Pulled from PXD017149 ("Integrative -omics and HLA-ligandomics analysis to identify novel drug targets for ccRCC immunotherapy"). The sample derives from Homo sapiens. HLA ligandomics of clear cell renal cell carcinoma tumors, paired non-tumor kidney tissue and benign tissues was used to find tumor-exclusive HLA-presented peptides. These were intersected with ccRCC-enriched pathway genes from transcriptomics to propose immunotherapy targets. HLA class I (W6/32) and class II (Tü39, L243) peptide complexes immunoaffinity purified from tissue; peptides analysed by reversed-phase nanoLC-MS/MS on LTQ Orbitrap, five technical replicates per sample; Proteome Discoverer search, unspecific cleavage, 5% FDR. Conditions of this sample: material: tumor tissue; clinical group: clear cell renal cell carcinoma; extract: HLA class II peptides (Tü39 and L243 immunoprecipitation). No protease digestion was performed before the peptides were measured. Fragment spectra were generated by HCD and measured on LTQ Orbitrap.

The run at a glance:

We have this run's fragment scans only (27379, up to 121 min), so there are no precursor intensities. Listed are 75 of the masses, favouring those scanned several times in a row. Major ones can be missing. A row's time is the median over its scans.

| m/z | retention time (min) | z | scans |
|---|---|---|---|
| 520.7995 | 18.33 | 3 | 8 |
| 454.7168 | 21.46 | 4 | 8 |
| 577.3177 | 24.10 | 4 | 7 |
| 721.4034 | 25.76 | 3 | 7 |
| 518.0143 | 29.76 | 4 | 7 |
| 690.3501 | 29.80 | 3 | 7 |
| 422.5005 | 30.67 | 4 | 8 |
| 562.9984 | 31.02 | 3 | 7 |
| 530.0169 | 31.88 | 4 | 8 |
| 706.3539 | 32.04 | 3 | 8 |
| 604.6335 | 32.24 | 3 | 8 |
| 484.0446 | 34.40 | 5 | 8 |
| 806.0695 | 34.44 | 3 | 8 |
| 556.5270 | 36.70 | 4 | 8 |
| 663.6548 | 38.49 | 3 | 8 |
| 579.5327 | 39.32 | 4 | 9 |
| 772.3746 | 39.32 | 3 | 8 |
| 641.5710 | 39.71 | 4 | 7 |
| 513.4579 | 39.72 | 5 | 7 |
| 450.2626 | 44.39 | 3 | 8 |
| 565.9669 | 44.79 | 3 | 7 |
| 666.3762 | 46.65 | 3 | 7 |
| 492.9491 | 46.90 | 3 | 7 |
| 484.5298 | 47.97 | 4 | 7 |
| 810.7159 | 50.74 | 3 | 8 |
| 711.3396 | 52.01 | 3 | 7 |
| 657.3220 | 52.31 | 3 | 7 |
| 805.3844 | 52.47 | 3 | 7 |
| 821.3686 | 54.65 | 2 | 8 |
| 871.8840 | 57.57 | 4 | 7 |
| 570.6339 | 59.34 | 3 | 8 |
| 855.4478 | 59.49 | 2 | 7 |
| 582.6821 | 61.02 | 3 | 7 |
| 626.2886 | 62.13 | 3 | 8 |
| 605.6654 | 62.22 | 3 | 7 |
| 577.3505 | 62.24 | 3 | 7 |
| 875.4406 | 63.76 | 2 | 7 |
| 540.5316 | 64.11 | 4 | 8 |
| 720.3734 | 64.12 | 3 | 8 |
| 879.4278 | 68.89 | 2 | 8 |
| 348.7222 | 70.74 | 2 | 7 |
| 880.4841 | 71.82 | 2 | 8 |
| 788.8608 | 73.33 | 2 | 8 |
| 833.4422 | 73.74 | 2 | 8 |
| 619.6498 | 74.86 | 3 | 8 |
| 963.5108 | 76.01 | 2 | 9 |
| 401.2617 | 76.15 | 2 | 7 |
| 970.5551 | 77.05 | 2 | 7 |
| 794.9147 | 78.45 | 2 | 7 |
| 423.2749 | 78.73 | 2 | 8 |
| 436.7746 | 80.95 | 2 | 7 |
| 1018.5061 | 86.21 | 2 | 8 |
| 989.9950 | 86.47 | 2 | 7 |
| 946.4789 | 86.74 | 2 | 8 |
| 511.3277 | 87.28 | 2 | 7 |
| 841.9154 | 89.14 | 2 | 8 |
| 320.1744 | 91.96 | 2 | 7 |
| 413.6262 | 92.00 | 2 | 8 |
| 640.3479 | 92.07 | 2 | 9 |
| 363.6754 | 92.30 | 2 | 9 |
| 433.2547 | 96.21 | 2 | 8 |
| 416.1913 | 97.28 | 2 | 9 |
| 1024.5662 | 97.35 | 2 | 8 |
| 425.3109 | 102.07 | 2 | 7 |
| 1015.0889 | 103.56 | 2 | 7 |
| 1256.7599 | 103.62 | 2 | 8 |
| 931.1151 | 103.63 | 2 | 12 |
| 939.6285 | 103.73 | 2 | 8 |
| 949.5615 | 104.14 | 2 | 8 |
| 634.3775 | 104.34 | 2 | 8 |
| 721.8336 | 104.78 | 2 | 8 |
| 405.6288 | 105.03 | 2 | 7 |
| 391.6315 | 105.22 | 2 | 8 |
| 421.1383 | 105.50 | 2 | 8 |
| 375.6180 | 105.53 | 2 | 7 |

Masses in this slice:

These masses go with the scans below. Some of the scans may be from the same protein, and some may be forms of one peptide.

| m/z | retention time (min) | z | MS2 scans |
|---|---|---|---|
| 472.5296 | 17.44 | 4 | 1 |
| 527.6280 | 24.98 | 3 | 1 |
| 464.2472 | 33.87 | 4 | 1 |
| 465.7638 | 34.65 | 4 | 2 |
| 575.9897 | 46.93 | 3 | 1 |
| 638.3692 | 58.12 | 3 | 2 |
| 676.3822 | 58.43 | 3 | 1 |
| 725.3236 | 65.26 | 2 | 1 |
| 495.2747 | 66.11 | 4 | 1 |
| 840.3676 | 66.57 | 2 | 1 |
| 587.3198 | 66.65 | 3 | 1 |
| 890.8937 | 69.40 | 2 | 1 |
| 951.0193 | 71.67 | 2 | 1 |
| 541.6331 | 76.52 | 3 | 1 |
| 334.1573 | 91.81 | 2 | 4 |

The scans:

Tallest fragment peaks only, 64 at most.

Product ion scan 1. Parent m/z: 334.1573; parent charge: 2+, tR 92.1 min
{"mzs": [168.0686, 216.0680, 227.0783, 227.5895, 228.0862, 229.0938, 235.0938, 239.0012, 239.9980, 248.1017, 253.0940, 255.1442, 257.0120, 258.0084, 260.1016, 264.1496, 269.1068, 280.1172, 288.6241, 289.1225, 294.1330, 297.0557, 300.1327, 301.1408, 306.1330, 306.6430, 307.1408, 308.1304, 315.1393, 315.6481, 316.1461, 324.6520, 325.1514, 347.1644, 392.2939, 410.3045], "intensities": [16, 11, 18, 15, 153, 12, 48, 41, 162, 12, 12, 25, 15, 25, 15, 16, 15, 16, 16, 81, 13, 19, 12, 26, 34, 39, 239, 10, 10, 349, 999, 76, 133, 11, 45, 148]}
Match: none found

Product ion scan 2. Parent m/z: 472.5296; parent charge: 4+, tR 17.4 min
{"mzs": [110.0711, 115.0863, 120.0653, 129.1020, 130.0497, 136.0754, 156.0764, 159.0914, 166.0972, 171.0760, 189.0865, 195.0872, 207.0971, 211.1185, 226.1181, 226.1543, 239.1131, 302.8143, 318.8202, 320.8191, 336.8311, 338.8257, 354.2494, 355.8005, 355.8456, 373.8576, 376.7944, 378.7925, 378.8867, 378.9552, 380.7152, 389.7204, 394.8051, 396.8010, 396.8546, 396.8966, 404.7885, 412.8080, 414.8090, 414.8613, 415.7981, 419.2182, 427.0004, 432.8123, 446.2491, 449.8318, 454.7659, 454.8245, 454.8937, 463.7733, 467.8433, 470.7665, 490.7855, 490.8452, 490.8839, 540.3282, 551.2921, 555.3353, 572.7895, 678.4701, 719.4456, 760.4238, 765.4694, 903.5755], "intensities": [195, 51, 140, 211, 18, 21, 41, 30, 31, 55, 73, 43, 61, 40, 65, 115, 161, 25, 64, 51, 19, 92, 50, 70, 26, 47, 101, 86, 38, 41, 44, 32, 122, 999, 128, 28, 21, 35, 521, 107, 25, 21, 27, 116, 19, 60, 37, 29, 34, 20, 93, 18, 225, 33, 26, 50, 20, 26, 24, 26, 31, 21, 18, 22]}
Match: HTPKKWPKKPKVPQST
Confidence: fairly high
Assigned peaks: 110.0711 = immonium H, 239.1131 = b2, 120.0653 = y1, 189.0865 = y2-H2O, 207.0971 = y2, 380.7152 = b6-H2O^2, 211.1185 = a2, 389.7204 = b6^2, 719.4456 = b12-H2O^2, 159.0914 = immonium W, 555.3353 = y10^2, 760.4238 = b6-H2O, 446.2491 = b4-H2O

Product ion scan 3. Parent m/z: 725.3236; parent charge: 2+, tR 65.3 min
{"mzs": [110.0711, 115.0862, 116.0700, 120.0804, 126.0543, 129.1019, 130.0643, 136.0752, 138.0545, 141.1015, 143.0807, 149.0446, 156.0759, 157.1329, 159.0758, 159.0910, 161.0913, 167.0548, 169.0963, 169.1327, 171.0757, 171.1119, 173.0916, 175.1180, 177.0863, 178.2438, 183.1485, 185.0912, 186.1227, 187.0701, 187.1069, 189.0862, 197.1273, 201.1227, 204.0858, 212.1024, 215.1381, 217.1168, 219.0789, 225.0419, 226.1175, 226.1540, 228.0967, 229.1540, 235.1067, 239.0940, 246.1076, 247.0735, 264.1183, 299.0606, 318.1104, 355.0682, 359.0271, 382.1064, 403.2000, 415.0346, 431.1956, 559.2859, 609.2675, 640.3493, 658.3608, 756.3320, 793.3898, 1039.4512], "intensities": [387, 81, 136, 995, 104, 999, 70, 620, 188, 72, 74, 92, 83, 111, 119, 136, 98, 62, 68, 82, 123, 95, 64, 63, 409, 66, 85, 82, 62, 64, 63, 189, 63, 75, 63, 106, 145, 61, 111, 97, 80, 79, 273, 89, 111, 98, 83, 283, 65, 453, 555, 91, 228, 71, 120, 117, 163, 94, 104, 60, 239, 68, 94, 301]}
Match: MDAIKVYCDFSTG
Confidence: high
Assigned peaks: 120.0804 = immonium F, 136.0752 = immonium Y, 318.1104 = b3, 177.0863 = y2, 1039.4512 = b9, 247.0735 = b2, 658.3608 = b6, 431.1956 = b4, 403.2000 = a4, 159.0758 = y2-H2O, 219.0789 = a2, 559.2859 = b5, 246.1076 = y3-H2O, 382.1064 = int YCD, 264.1183 = y3, 640.3493 = b6-H2O

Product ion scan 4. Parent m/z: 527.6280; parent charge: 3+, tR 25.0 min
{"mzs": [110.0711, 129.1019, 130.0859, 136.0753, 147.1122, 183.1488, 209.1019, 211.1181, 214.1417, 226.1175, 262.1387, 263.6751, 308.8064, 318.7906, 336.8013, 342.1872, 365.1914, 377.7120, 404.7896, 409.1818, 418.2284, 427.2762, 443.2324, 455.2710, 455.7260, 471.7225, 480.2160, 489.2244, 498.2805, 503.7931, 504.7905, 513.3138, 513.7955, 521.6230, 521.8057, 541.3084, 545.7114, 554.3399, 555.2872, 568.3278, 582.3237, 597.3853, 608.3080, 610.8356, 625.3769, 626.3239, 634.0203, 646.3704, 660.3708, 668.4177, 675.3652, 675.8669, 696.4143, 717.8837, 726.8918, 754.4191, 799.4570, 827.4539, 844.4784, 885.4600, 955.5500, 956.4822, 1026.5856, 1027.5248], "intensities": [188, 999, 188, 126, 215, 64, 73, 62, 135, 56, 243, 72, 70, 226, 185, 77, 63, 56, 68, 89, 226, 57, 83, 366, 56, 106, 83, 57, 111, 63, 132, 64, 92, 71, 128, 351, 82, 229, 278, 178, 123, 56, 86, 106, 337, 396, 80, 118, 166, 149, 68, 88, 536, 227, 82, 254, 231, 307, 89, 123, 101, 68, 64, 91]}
Match: ARNIVAAMKAHGVDK
Confidence: high
Assigned peaks: 129.1019 = y1-H2O, 696.4143 = b7, 626.3239 = y6, 455.2710 = b4, 625.3769 = b6, 827.4539 = b8, 555.2872 = y5, 754.4191 = y7, 262.1387 = y2, 799.4570 = a8, 554.3399 = b5, 717.8837 = b14^2, 418.2284 = y4, 147.1122 = y1, 110.0711 = immonium H, 130.0859 = y1-NH3, 660.3708 = b13^2, 668.4177 = a7, 504.7905 = b10-H2O^2, 582.3237 = b11^2, 885.4600 = y8, 610.8356 = b12^2, 955.5500 = b9, 513.7955 = b10^2, 1027.5248 = y10, 409.1818 = int HGVD, 608.3080 = y6-H2O, 443.2324 = y8^2, 342.1872 = b3, 209.1019 = int AH, 521.6230 = prec-H2O^3, 1026.5856 = b10, 365.1914 = int AHGV, 211.1181 = b2-NH3, 427.2762 = a4, 597.3853 = a6, 377.7120 = y7^2

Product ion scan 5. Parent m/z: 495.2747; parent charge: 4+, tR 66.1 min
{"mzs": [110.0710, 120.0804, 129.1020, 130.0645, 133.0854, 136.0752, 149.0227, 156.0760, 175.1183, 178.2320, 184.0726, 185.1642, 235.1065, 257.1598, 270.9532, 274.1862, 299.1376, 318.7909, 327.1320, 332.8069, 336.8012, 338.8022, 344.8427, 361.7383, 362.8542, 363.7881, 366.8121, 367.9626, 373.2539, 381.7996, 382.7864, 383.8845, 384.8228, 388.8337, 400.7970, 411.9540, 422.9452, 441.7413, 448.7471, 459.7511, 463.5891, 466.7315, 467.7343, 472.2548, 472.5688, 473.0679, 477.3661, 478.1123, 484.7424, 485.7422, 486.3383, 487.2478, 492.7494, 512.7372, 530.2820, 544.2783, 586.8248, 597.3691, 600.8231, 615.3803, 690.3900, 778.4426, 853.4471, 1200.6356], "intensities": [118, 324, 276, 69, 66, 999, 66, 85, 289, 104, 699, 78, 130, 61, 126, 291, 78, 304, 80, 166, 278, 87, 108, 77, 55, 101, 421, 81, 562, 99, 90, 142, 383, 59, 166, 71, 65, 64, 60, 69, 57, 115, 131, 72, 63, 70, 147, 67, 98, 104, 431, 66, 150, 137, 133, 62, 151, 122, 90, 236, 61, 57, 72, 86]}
Match: IREKYYYALYELVVR
Confidence: high
Assigned peaks: 136.0752 = immonium Y, 373.2539 = y3, 486.3383 = y4, 274.1862 = y2, 175.1183 = y1, 615.3803 = y5, 597.3691 = y5-H2O, 600.8231 = b9^2, 1200.6356 = b9, 853.4471 = b6, 544.2783 = b8^2, 257.1598 = y2-NH3, 690.3900 = b5, 778.4426 = y6

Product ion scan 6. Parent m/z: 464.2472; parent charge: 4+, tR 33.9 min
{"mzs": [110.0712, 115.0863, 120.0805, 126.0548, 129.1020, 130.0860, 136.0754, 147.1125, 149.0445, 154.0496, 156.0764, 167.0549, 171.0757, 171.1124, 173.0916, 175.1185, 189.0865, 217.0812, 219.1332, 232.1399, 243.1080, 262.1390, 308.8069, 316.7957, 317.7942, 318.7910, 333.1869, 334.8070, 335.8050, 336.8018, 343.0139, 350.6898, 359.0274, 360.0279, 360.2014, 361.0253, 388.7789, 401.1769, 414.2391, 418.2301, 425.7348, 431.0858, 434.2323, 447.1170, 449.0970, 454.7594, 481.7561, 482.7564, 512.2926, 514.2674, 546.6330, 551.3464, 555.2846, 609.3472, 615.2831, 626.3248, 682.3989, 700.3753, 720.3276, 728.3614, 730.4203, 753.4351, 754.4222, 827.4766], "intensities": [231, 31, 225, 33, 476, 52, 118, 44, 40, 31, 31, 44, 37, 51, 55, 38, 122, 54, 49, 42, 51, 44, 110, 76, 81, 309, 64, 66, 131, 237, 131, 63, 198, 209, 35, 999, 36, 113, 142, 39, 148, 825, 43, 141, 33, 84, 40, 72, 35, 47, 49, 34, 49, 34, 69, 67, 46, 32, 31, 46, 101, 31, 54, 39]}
Against scan 4, this peptide measures about 273.10 Da heavier. The peaks in common include scan 4's y1, y2, y4, y5, y6 and y7. Shifted by that mass, divided by the ion's charge: scan 4's b3 to 615.2831 (b6 here), b4 to 728.3614 (b7 here), y7^2 to 514.2674 (y10^2 here).
Match: SEGARNIVAAMKAHGVDK
Confidence: fairly high
Assigned peaks: 129.1020 = y1-H2O, 110.0712 = immonium H, 189.0865 = a2, 615.2831 = b6, 626.3248 = y6, 217.0812 = b2, 754.4222 = y7, 130.0860 = y1-NH3, 546.6330 = y16^3, 555.2846 = y5, 514.2674 = y10^2, 728.3614 = b7, 262.1390 = y2, 147.1125 = y1, 434.2323 = y8-H2O^2, 418.2301 = y4, 700.3753 = a7

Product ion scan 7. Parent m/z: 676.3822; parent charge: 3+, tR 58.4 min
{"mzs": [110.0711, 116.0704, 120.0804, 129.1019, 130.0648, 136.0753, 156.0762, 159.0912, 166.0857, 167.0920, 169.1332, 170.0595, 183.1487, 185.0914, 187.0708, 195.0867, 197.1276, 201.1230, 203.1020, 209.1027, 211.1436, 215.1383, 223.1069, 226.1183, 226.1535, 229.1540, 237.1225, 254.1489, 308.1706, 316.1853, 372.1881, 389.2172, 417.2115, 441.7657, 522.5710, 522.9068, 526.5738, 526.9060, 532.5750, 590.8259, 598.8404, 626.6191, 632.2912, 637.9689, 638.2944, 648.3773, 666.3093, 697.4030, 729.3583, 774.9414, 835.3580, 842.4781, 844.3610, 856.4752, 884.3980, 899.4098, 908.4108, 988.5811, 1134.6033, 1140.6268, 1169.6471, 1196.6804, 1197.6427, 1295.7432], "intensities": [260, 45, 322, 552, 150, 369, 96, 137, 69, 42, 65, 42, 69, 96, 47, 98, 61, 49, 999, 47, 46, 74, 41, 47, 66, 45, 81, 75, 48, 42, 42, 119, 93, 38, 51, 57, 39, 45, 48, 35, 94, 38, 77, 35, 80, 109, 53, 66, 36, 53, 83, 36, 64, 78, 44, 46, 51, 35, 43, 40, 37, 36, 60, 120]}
Match: NKEKVYIIAHVPVGYLPS
Confidence: fairly high
Assigned peaks: 203.1020 = y2, 136.0753 = immonium Y, 110.0711 = immonium H, 1295.7432 = b11, 648.3773 = b11^2, 185.0914 = y2-H2O, 598.8404 = b10^2, 417.2115 = int PVGY, 856.4752 = b15^2, 254.1489 = int PVG, 774.9414 = b14^2, 308.1706 = int AHV, 226.1183 = b2-NH3, 316.1853 = y3, 372.1881 = b3, 1196.6804 = b10, 988.5811 = b8

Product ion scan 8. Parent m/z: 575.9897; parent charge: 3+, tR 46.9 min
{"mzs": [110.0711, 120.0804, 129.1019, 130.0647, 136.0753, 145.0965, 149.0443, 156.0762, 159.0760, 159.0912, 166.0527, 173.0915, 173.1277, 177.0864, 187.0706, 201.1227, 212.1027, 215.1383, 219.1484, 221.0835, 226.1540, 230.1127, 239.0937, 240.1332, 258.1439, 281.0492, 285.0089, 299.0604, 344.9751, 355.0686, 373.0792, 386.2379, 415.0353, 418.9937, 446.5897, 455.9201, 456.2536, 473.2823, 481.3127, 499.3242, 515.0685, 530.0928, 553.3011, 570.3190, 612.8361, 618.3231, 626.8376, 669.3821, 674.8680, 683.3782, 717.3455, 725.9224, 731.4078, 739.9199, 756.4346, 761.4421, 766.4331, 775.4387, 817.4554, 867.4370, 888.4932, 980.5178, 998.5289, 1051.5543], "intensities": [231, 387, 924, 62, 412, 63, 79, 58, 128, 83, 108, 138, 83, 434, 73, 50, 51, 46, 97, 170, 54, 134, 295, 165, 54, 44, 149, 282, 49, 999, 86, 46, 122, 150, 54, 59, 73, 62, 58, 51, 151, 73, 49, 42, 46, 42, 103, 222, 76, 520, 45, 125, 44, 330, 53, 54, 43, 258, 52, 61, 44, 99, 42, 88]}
Match: KEKIYSAERFLIATG
Confidence: high
Assigned peaks: 683.3782 = b11^2, 177.0864 = y2, 136.0753 = immonium Y, 120.0804 = immonium F, 739.9199 = b12^2, 775.4387 = b13^2, 240.1332 = b2-H2O, 230.1127 = y3-H2O, 159.0760 = y2-H2O, 626.8376 = b10^2, 674.8680 = b11-NH3^2, 481.3127 = b4-H2O, 258.1439 = b2, 817.4554 = b14-NH3^2, 499.3242 = b4, 553.3011 = b9^2, 386.2379 = b3, 888.4932 = y8-H2O, 731.4078 = b6-H2O, 766.4331 = b13-H2O^2, 618.3231 = b10-NH3^2

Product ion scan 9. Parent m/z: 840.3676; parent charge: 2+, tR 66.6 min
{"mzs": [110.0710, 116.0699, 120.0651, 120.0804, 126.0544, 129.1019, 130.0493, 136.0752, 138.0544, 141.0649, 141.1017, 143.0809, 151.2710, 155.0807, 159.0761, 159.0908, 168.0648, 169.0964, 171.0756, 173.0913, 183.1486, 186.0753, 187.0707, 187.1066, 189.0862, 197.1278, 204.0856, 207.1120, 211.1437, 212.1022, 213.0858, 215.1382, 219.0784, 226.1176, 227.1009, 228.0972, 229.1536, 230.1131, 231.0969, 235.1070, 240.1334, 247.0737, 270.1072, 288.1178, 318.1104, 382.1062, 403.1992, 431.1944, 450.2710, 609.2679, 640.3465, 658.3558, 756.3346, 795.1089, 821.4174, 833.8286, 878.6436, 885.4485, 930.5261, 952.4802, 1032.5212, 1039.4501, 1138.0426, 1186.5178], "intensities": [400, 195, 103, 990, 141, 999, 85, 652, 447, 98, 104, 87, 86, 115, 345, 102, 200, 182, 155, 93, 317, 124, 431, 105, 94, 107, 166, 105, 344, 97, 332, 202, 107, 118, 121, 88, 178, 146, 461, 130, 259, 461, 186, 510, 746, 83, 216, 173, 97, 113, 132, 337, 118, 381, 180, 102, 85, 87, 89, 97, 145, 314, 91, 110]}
Relative to scan 3, this peptide measures about 230.09 Da heavier. Recurring here: that scan's b2, b3, b4, b6 and b9.
Match: MDAIKVYCDFSTGET
Confidence: high
Assigned peaks: 120.0804 = immonium F, 318.1104 = b3, 136.0752 = immonium Y, 288.1178 = y3-H2O, 231.0969 = y2-H2O, 247.0737 = b2, 658.3558 = b6, 1039.4501 = b9, 403.1992 = a4, 821.4174 = b7, 431.1944 = b4, 640.3465 = b6-H2O, 1186.5178 = b10, 219.0784 = a2, 120.0651 = y1, 382.1062 = int YCD

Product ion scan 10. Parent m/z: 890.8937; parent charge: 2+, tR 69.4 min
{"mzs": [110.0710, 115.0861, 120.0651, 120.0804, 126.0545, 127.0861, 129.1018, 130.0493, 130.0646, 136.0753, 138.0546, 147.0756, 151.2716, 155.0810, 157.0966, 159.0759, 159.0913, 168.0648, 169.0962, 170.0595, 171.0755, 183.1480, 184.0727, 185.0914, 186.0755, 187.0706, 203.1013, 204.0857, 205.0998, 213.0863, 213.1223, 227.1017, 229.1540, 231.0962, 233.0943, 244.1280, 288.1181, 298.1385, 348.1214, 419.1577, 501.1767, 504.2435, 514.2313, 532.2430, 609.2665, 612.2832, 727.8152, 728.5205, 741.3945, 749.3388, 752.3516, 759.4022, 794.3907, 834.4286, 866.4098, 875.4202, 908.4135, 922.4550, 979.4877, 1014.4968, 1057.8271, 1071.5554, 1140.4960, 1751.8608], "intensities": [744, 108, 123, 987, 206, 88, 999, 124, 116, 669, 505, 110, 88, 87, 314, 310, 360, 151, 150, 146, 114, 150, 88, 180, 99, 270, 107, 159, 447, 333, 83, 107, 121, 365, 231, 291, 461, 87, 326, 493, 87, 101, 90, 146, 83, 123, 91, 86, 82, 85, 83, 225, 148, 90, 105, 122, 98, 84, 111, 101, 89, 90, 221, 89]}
Compared with scan 9, this peptide measures about 101.05 Da heavier. The peaks in common include that scan's y1. Shifted by that mass: scan 9's b2 to 348.1214 (b3 here), b3 to 419.1577 (b4 here), b4 to 532.2430 (b5 here), b6 to 759.4022 (b7 here), b7 to 922.4550 (b8 here).
Match: TMDAIKVYCDFSTGET
Confidence: high
Assigned peaks: 120.0804 = immonium F, 136.0753 = immonium Y, 419.1577 = b4, 288.1181 = y3-H2O, 205.0998 = a2, 231.0962 = y2-H2O, 348.1214 = b3, 233.0943 = b2, 759.4022 = b7, 1140.4960 = b10, 532.2430 = b5, 120.0651 = y1, 504.2435 = a5, 514.2313 = b5-H2O, 922.4550 = b8, 741.3945 = b7-H2O

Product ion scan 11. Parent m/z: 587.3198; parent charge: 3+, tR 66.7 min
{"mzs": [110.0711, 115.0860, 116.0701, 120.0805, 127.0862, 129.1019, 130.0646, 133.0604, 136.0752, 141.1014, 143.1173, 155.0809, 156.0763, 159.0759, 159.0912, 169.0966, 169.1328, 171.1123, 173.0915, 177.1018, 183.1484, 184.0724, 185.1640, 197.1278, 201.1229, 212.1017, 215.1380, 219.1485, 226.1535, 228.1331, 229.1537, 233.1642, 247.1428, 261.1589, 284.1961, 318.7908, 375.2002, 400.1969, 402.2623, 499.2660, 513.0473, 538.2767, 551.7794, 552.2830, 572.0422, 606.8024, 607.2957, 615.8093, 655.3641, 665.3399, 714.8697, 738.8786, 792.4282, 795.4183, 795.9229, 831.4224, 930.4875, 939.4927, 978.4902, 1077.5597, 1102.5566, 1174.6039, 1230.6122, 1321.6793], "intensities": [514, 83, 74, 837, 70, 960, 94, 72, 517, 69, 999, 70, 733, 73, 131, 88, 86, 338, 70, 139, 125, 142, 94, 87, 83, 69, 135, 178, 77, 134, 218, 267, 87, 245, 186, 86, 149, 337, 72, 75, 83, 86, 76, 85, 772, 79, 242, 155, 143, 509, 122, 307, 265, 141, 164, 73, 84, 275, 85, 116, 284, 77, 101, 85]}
Match: GILFVQYFHRVPFH
Confidence: high
Assigned peaks: 143.1173 = a2, 120.0805 = immonium F, 156.0763 = y1, 136.0752 = immonium Y, 110.0711 = immonium H, 665.3399 = y10^2, 171.1123 = b2, 400.1969 = y3, 738.8786 = y11^2, 1102.5566 = y8, 939.4927 = y7, 233.1642 = int LF-CO, 792.4282 = y6, 261.1589 = int LF, 607.2957 = y9-NH3^2, 284.1961 = b3, 219.1485 = int FV-CO, 795.9229 = y12^2 M+1, 615.8093 = y9^2, 375.2002 = int FVQ, 655.3641 = y5, 795.4183 = y12^2, 228.1331 = int VQ, 1230.6122 = y9, 197.1278 = int VP, 247.1428 = int FV, 169.1328 = int VP-CO, 552.2830 = y8^2 M+1, 551.7794 = y8^2, 499.2660 = y4

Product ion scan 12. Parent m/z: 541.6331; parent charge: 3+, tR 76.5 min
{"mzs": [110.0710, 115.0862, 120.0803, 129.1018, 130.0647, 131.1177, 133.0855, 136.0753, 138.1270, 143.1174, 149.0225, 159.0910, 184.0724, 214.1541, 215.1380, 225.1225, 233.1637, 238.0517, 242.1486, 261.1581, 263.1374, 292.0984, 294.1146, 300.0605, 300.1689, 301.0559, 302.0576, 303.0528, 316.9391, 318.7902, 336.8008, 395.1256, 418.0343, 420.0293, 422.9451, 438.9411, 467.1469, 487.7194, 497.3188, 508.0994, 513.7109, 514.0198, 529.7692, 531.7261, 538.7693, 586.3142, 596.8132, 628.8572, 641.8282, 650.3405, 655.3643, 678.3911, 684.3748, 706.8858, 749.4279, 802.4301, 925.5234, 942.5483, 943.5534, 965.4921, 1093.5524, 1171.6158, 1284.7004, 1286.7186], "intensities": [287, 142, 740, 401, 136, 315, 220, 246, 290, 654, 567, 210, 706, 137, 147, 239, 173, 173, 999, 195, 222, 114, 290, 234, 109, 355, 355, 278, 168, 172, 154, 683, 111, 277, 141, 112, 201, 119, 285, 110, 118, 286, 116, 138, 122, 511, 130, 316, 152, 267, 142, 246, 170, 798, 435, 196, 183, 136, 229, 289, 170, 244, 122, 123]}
Relative to scan 11, this peptide measures about 137.06 Da lighter. Shifted by that mass: scan 11's y3 to 263.1374 (y2 here), y6 to 655.3643 (y5 here), y7 to 802.4301 (y6 here), y8 to 965.4921 (y7 here), y9 to 1093.5524 (y8 here).
Match: GILFVQYFHRVPF
Confidence: high
Assigned peaks: 120.0803 = immonium F, 143.1174 = a2, 965.4921 = y7, 110.0710 = immonium H, 136.0753 = immonium Y, 263.1374 = y2, 802.4301 = y6, 1093.5524 = y8, 655.3643 = y5, 596.8132 = y9^2, 538.7693 = y8-NH3^2

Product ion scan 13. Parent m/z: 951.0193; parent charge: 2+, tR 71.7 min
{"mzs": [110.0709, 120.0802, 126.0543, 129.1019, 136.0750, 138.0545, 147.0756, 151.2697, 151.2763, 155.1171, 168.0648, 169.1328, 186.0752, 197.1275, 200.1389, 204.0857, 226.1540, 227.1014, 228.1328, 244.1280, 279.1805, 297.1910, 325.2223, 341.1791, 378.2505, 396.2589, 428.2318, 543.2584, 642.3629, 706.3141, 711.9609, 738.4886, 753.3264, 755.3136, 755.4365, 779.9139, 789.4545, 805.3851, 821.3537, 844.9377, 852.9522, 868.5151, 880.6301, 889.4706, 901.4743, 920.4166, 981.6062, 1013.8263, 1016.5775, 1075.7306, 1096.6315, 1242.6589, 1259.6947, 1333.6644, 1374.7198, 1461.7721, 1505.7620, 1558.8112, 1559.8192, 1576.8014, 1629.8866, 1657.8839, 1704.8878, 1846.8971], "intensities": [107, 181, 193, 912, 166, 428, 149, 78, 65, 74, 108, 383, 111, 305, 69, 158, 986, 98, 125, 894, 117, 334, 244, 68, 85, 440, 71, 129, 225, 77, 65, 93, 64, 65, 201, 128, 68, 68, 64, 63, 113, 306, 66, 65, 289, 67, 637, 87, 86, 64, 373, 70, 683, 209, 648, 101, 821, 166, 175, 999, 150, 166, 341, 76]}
Match: VPKAMDYDLLLRLEPQ
Confidence: fairly high
Assigned peaks: 1576.8014 = y13, 226.1540 = int PK, 244.1280 = y2, 1505.7620 = y12, 1374.7198 = y11, 981.6062 = y8, 396.2589 = b4, 169.1328 = a2, 1096.6315 = y9, 1704.8878 = y14, 297.1910 = int PKA, 868.5151 = y7, 197.1275 = b2, 901.4743 = y15^2, 325.2223 = b3, 755.4365 = y6, 1657.8839 = b14, 136.0750 = immonium Y, 1629.8866 = a14, 147.0756 = y1, 543.2584 = int PKAMD, 852.9522 = y14^2, 227.1014 = y2-NH3, 378.2505 = b4-H2O, 428.2318 = int PKAM, 200.1389 = int KA, 805.3851 = b7, 920.4166 = b8

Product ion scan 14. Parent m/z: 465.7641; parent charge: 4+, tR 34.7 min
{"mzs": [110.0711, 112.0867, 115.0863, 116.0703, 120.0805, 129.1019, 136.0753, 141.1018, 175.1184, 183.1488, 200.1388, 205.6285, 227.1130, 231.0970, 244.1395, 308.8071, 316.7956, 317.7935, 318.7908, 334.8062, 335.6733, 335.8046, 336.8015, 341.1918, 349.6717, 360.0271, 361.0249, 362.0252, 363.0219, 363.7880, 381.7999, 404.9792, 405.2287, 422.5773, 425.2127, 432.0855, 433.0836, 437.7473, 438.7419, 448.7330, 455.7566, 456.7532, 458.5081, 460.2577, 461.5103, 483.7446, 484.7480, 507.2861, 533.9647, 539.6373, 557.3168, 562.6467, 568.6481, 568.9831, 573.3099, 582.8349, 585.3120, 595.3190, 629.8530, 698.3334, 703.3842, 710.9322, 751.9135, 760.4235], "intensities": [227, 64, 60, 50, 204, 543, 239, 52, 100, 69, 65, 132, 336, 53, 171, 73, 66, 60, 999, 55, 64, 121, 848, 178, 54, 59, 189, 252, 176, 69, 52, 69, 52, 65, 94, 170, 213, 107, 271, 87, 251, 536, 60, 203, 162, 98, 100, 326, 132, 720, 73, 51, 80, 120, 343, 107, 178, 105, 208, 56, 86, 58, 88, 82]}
Match: SRPPFLSRPARGLYSR
Confidence: fairly high
Assigned peaks: 539.6373 = y14^3, 573.3099 = y10-NH3^2, 227.1130 = b2-NH3, 507.2861 = y13^3, 136.0753 = immonium Y, 629.8530 = y11-NH3^2, 120.0805 = immonium F, 460.2577 = y8^2, 585.3120 = b5, 341.1918 = b3, 244.1395 = b2, 461.5103 = prec-NH3^4, 595.3190 = y5, 175.1184 = y1, 425.2127 = y3, 751.9135 = y13-NH3^2, 703.3842 = y12-NH3^2, 760.4235 = y13^2, 557.3168 = a5, 404.9792 = y14^4, 422.5773 = b11^3, 112.0867 = immonium R-NH3, 405.2287 = y14^4 M+1, 562.6467 = b15^3

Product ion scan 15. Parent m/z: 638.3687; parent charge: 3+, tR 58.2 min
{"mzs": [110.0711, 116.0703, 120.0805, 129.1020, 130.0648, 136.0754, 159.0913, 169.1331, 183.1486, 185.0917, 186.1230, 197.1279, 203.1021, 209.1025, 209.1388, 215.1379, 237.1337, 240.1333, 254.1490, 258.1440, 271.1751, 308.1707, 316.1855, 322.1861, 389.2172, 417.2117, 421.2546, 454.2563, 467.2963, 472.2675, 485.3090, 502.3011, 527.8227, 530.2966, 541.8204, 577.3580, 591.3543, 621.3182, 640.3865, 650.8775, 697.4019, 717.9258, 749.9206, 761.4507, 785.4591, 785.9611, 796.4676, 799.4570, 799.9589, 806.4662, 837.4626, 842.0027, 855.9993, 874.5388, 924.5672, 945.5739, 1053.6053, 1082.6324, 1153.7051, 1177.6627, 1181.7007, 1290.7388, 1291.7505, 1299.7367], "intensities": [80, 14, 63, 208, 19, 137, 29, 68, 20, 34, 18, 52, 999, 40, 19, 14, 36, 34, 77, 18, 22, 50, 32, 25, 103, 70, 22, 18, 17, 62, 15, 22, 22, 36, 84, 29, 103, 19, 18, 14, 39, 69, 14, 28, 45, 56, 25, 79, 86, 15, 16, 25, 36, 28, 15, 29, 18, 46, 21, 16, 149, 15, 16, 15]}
Relative to scan 7, this peptide measures about 114.04 Da lighter. Shared peaks include that scan's y2 and y3. Moved by the same mass, divided by the ion's charge: that scan's b3 to 258.1440 (b2 here), b8 to 874.5388 (b7 here), b10 to 1082.6324 (b9 here), b10^2 to 541.8204 (b9^2 here), b11 to 1181.7007 (b10 here).
Match: KEKVYIIAHVPVGYLPS
Confidence: high
Assigned peaks: 203.1021 = y2, 1181.7007 = b10, 136.0754 = immonium Y, 591.3543 = b10^2, 799.9589 = b14^2 M+1, 541.8204 = b9^2, 110.0711 = immonium H, 799.4570 = b14^2, 254.1490 = int PVG, 417.2117 = int PVGY, 717.9258 = b13^2, 169.1331 = int VP-CO, 197.1279 = int VP, 308.1707 = int AHV, 1082.6324 = b9, 209.1025 = int AH, 530.2966 = int PVGYL, 237.1337 = int HV, 855.9993 = b15^2, 240.1333 = b2-H2O, 185.0917 = y2-H2O, 316.1855 = y3, 945.5739 = b8, 761.4507 = b6, 874.5388 = b7, 322.1861 = int IAH, 421.2546 = int IAHV, 1153.7051 = a10, 209.1388 = int HV-CO, 258.1440 = b2, 467.2963 = b4-H2O, 485.3090 = b4

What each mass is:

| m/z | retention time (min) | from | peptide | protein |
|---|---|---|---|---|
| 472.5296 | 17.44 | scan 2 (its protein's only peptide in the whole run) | HTPKKWPKKPKVPQST | RSL1D1 (rests on one peptide) |
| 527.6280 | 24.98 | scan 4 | ARNIVAAMKAHGVDK | BLVRB |
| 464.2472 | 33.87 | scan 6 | SEGARNIVAAMKAHGVDK | BLVRB |
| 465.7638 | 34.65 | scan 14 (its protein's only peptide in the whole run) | SRPPFLSRPARGLYSR | PKN1 (rests on one peptide) |
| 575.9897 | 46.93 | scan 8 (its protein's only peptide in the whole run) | KEKIYSAERFLIATG | TXNRD1 (rests on one peptide) |
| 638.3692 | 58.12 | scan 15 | KEKVYIIAHVPVGYLPS | SMPDL3A |
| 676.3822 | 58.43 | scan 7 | NKEKVYIIAHVPVGYLPS | SMPDL3A |
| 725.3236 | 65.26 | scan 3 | MDAIKVYCDFSTG | COL1A2 |
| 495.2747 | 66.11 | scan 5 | IREKYYYALYELVVR | LAMB2 |
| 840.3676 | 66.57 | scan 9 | MDAIKVYCDFSTGET | COL1A2 |
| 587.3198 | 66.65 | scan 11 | GILFVQYFHRVPFH | LGALS9 |
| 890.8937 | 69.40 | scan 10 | TMDAIKVYCDFSTGET | COL1A2 |
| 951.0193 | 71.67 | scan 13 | VPKAMDYDLLLRLEPQ | LAMB2 |
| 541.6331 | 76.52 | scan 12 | GILFVQYFHRVPF | LGALS9 |
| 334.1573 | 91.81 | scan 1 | unknown | - |

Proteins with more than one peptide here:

- Scans 3, 9 and 10: 3 peptides of Collagen alpha-2(I) chain (COL1A2, P08123). These scans cover residues 1187-1202 of its 1366 residues.
- Scans 4 and 6: 2 peptides of Flavin reductase (NADPH) (BLVRB, P30043). These scans cover residues 88-105 of its 206 residues.
- Scans 5 and 13: 2 peptides of Laminin subunit beta-2 (LAMB2, P55268). These scans cover residues 266-280 and 615-630 of its 1798 residues.
- Scans 7 and 15: 2 peptides of Cyclic GMP-AMP phosphodiesterase SMPDL3A (SMPDL3A, Q92484). These scans cover residues 243-260 of its 453 residues.
- Scans 11 and 12: 2 peptides of Galectin-9 (LGALS9, O00182). These scans cover residues 116-129 of its 355 residues.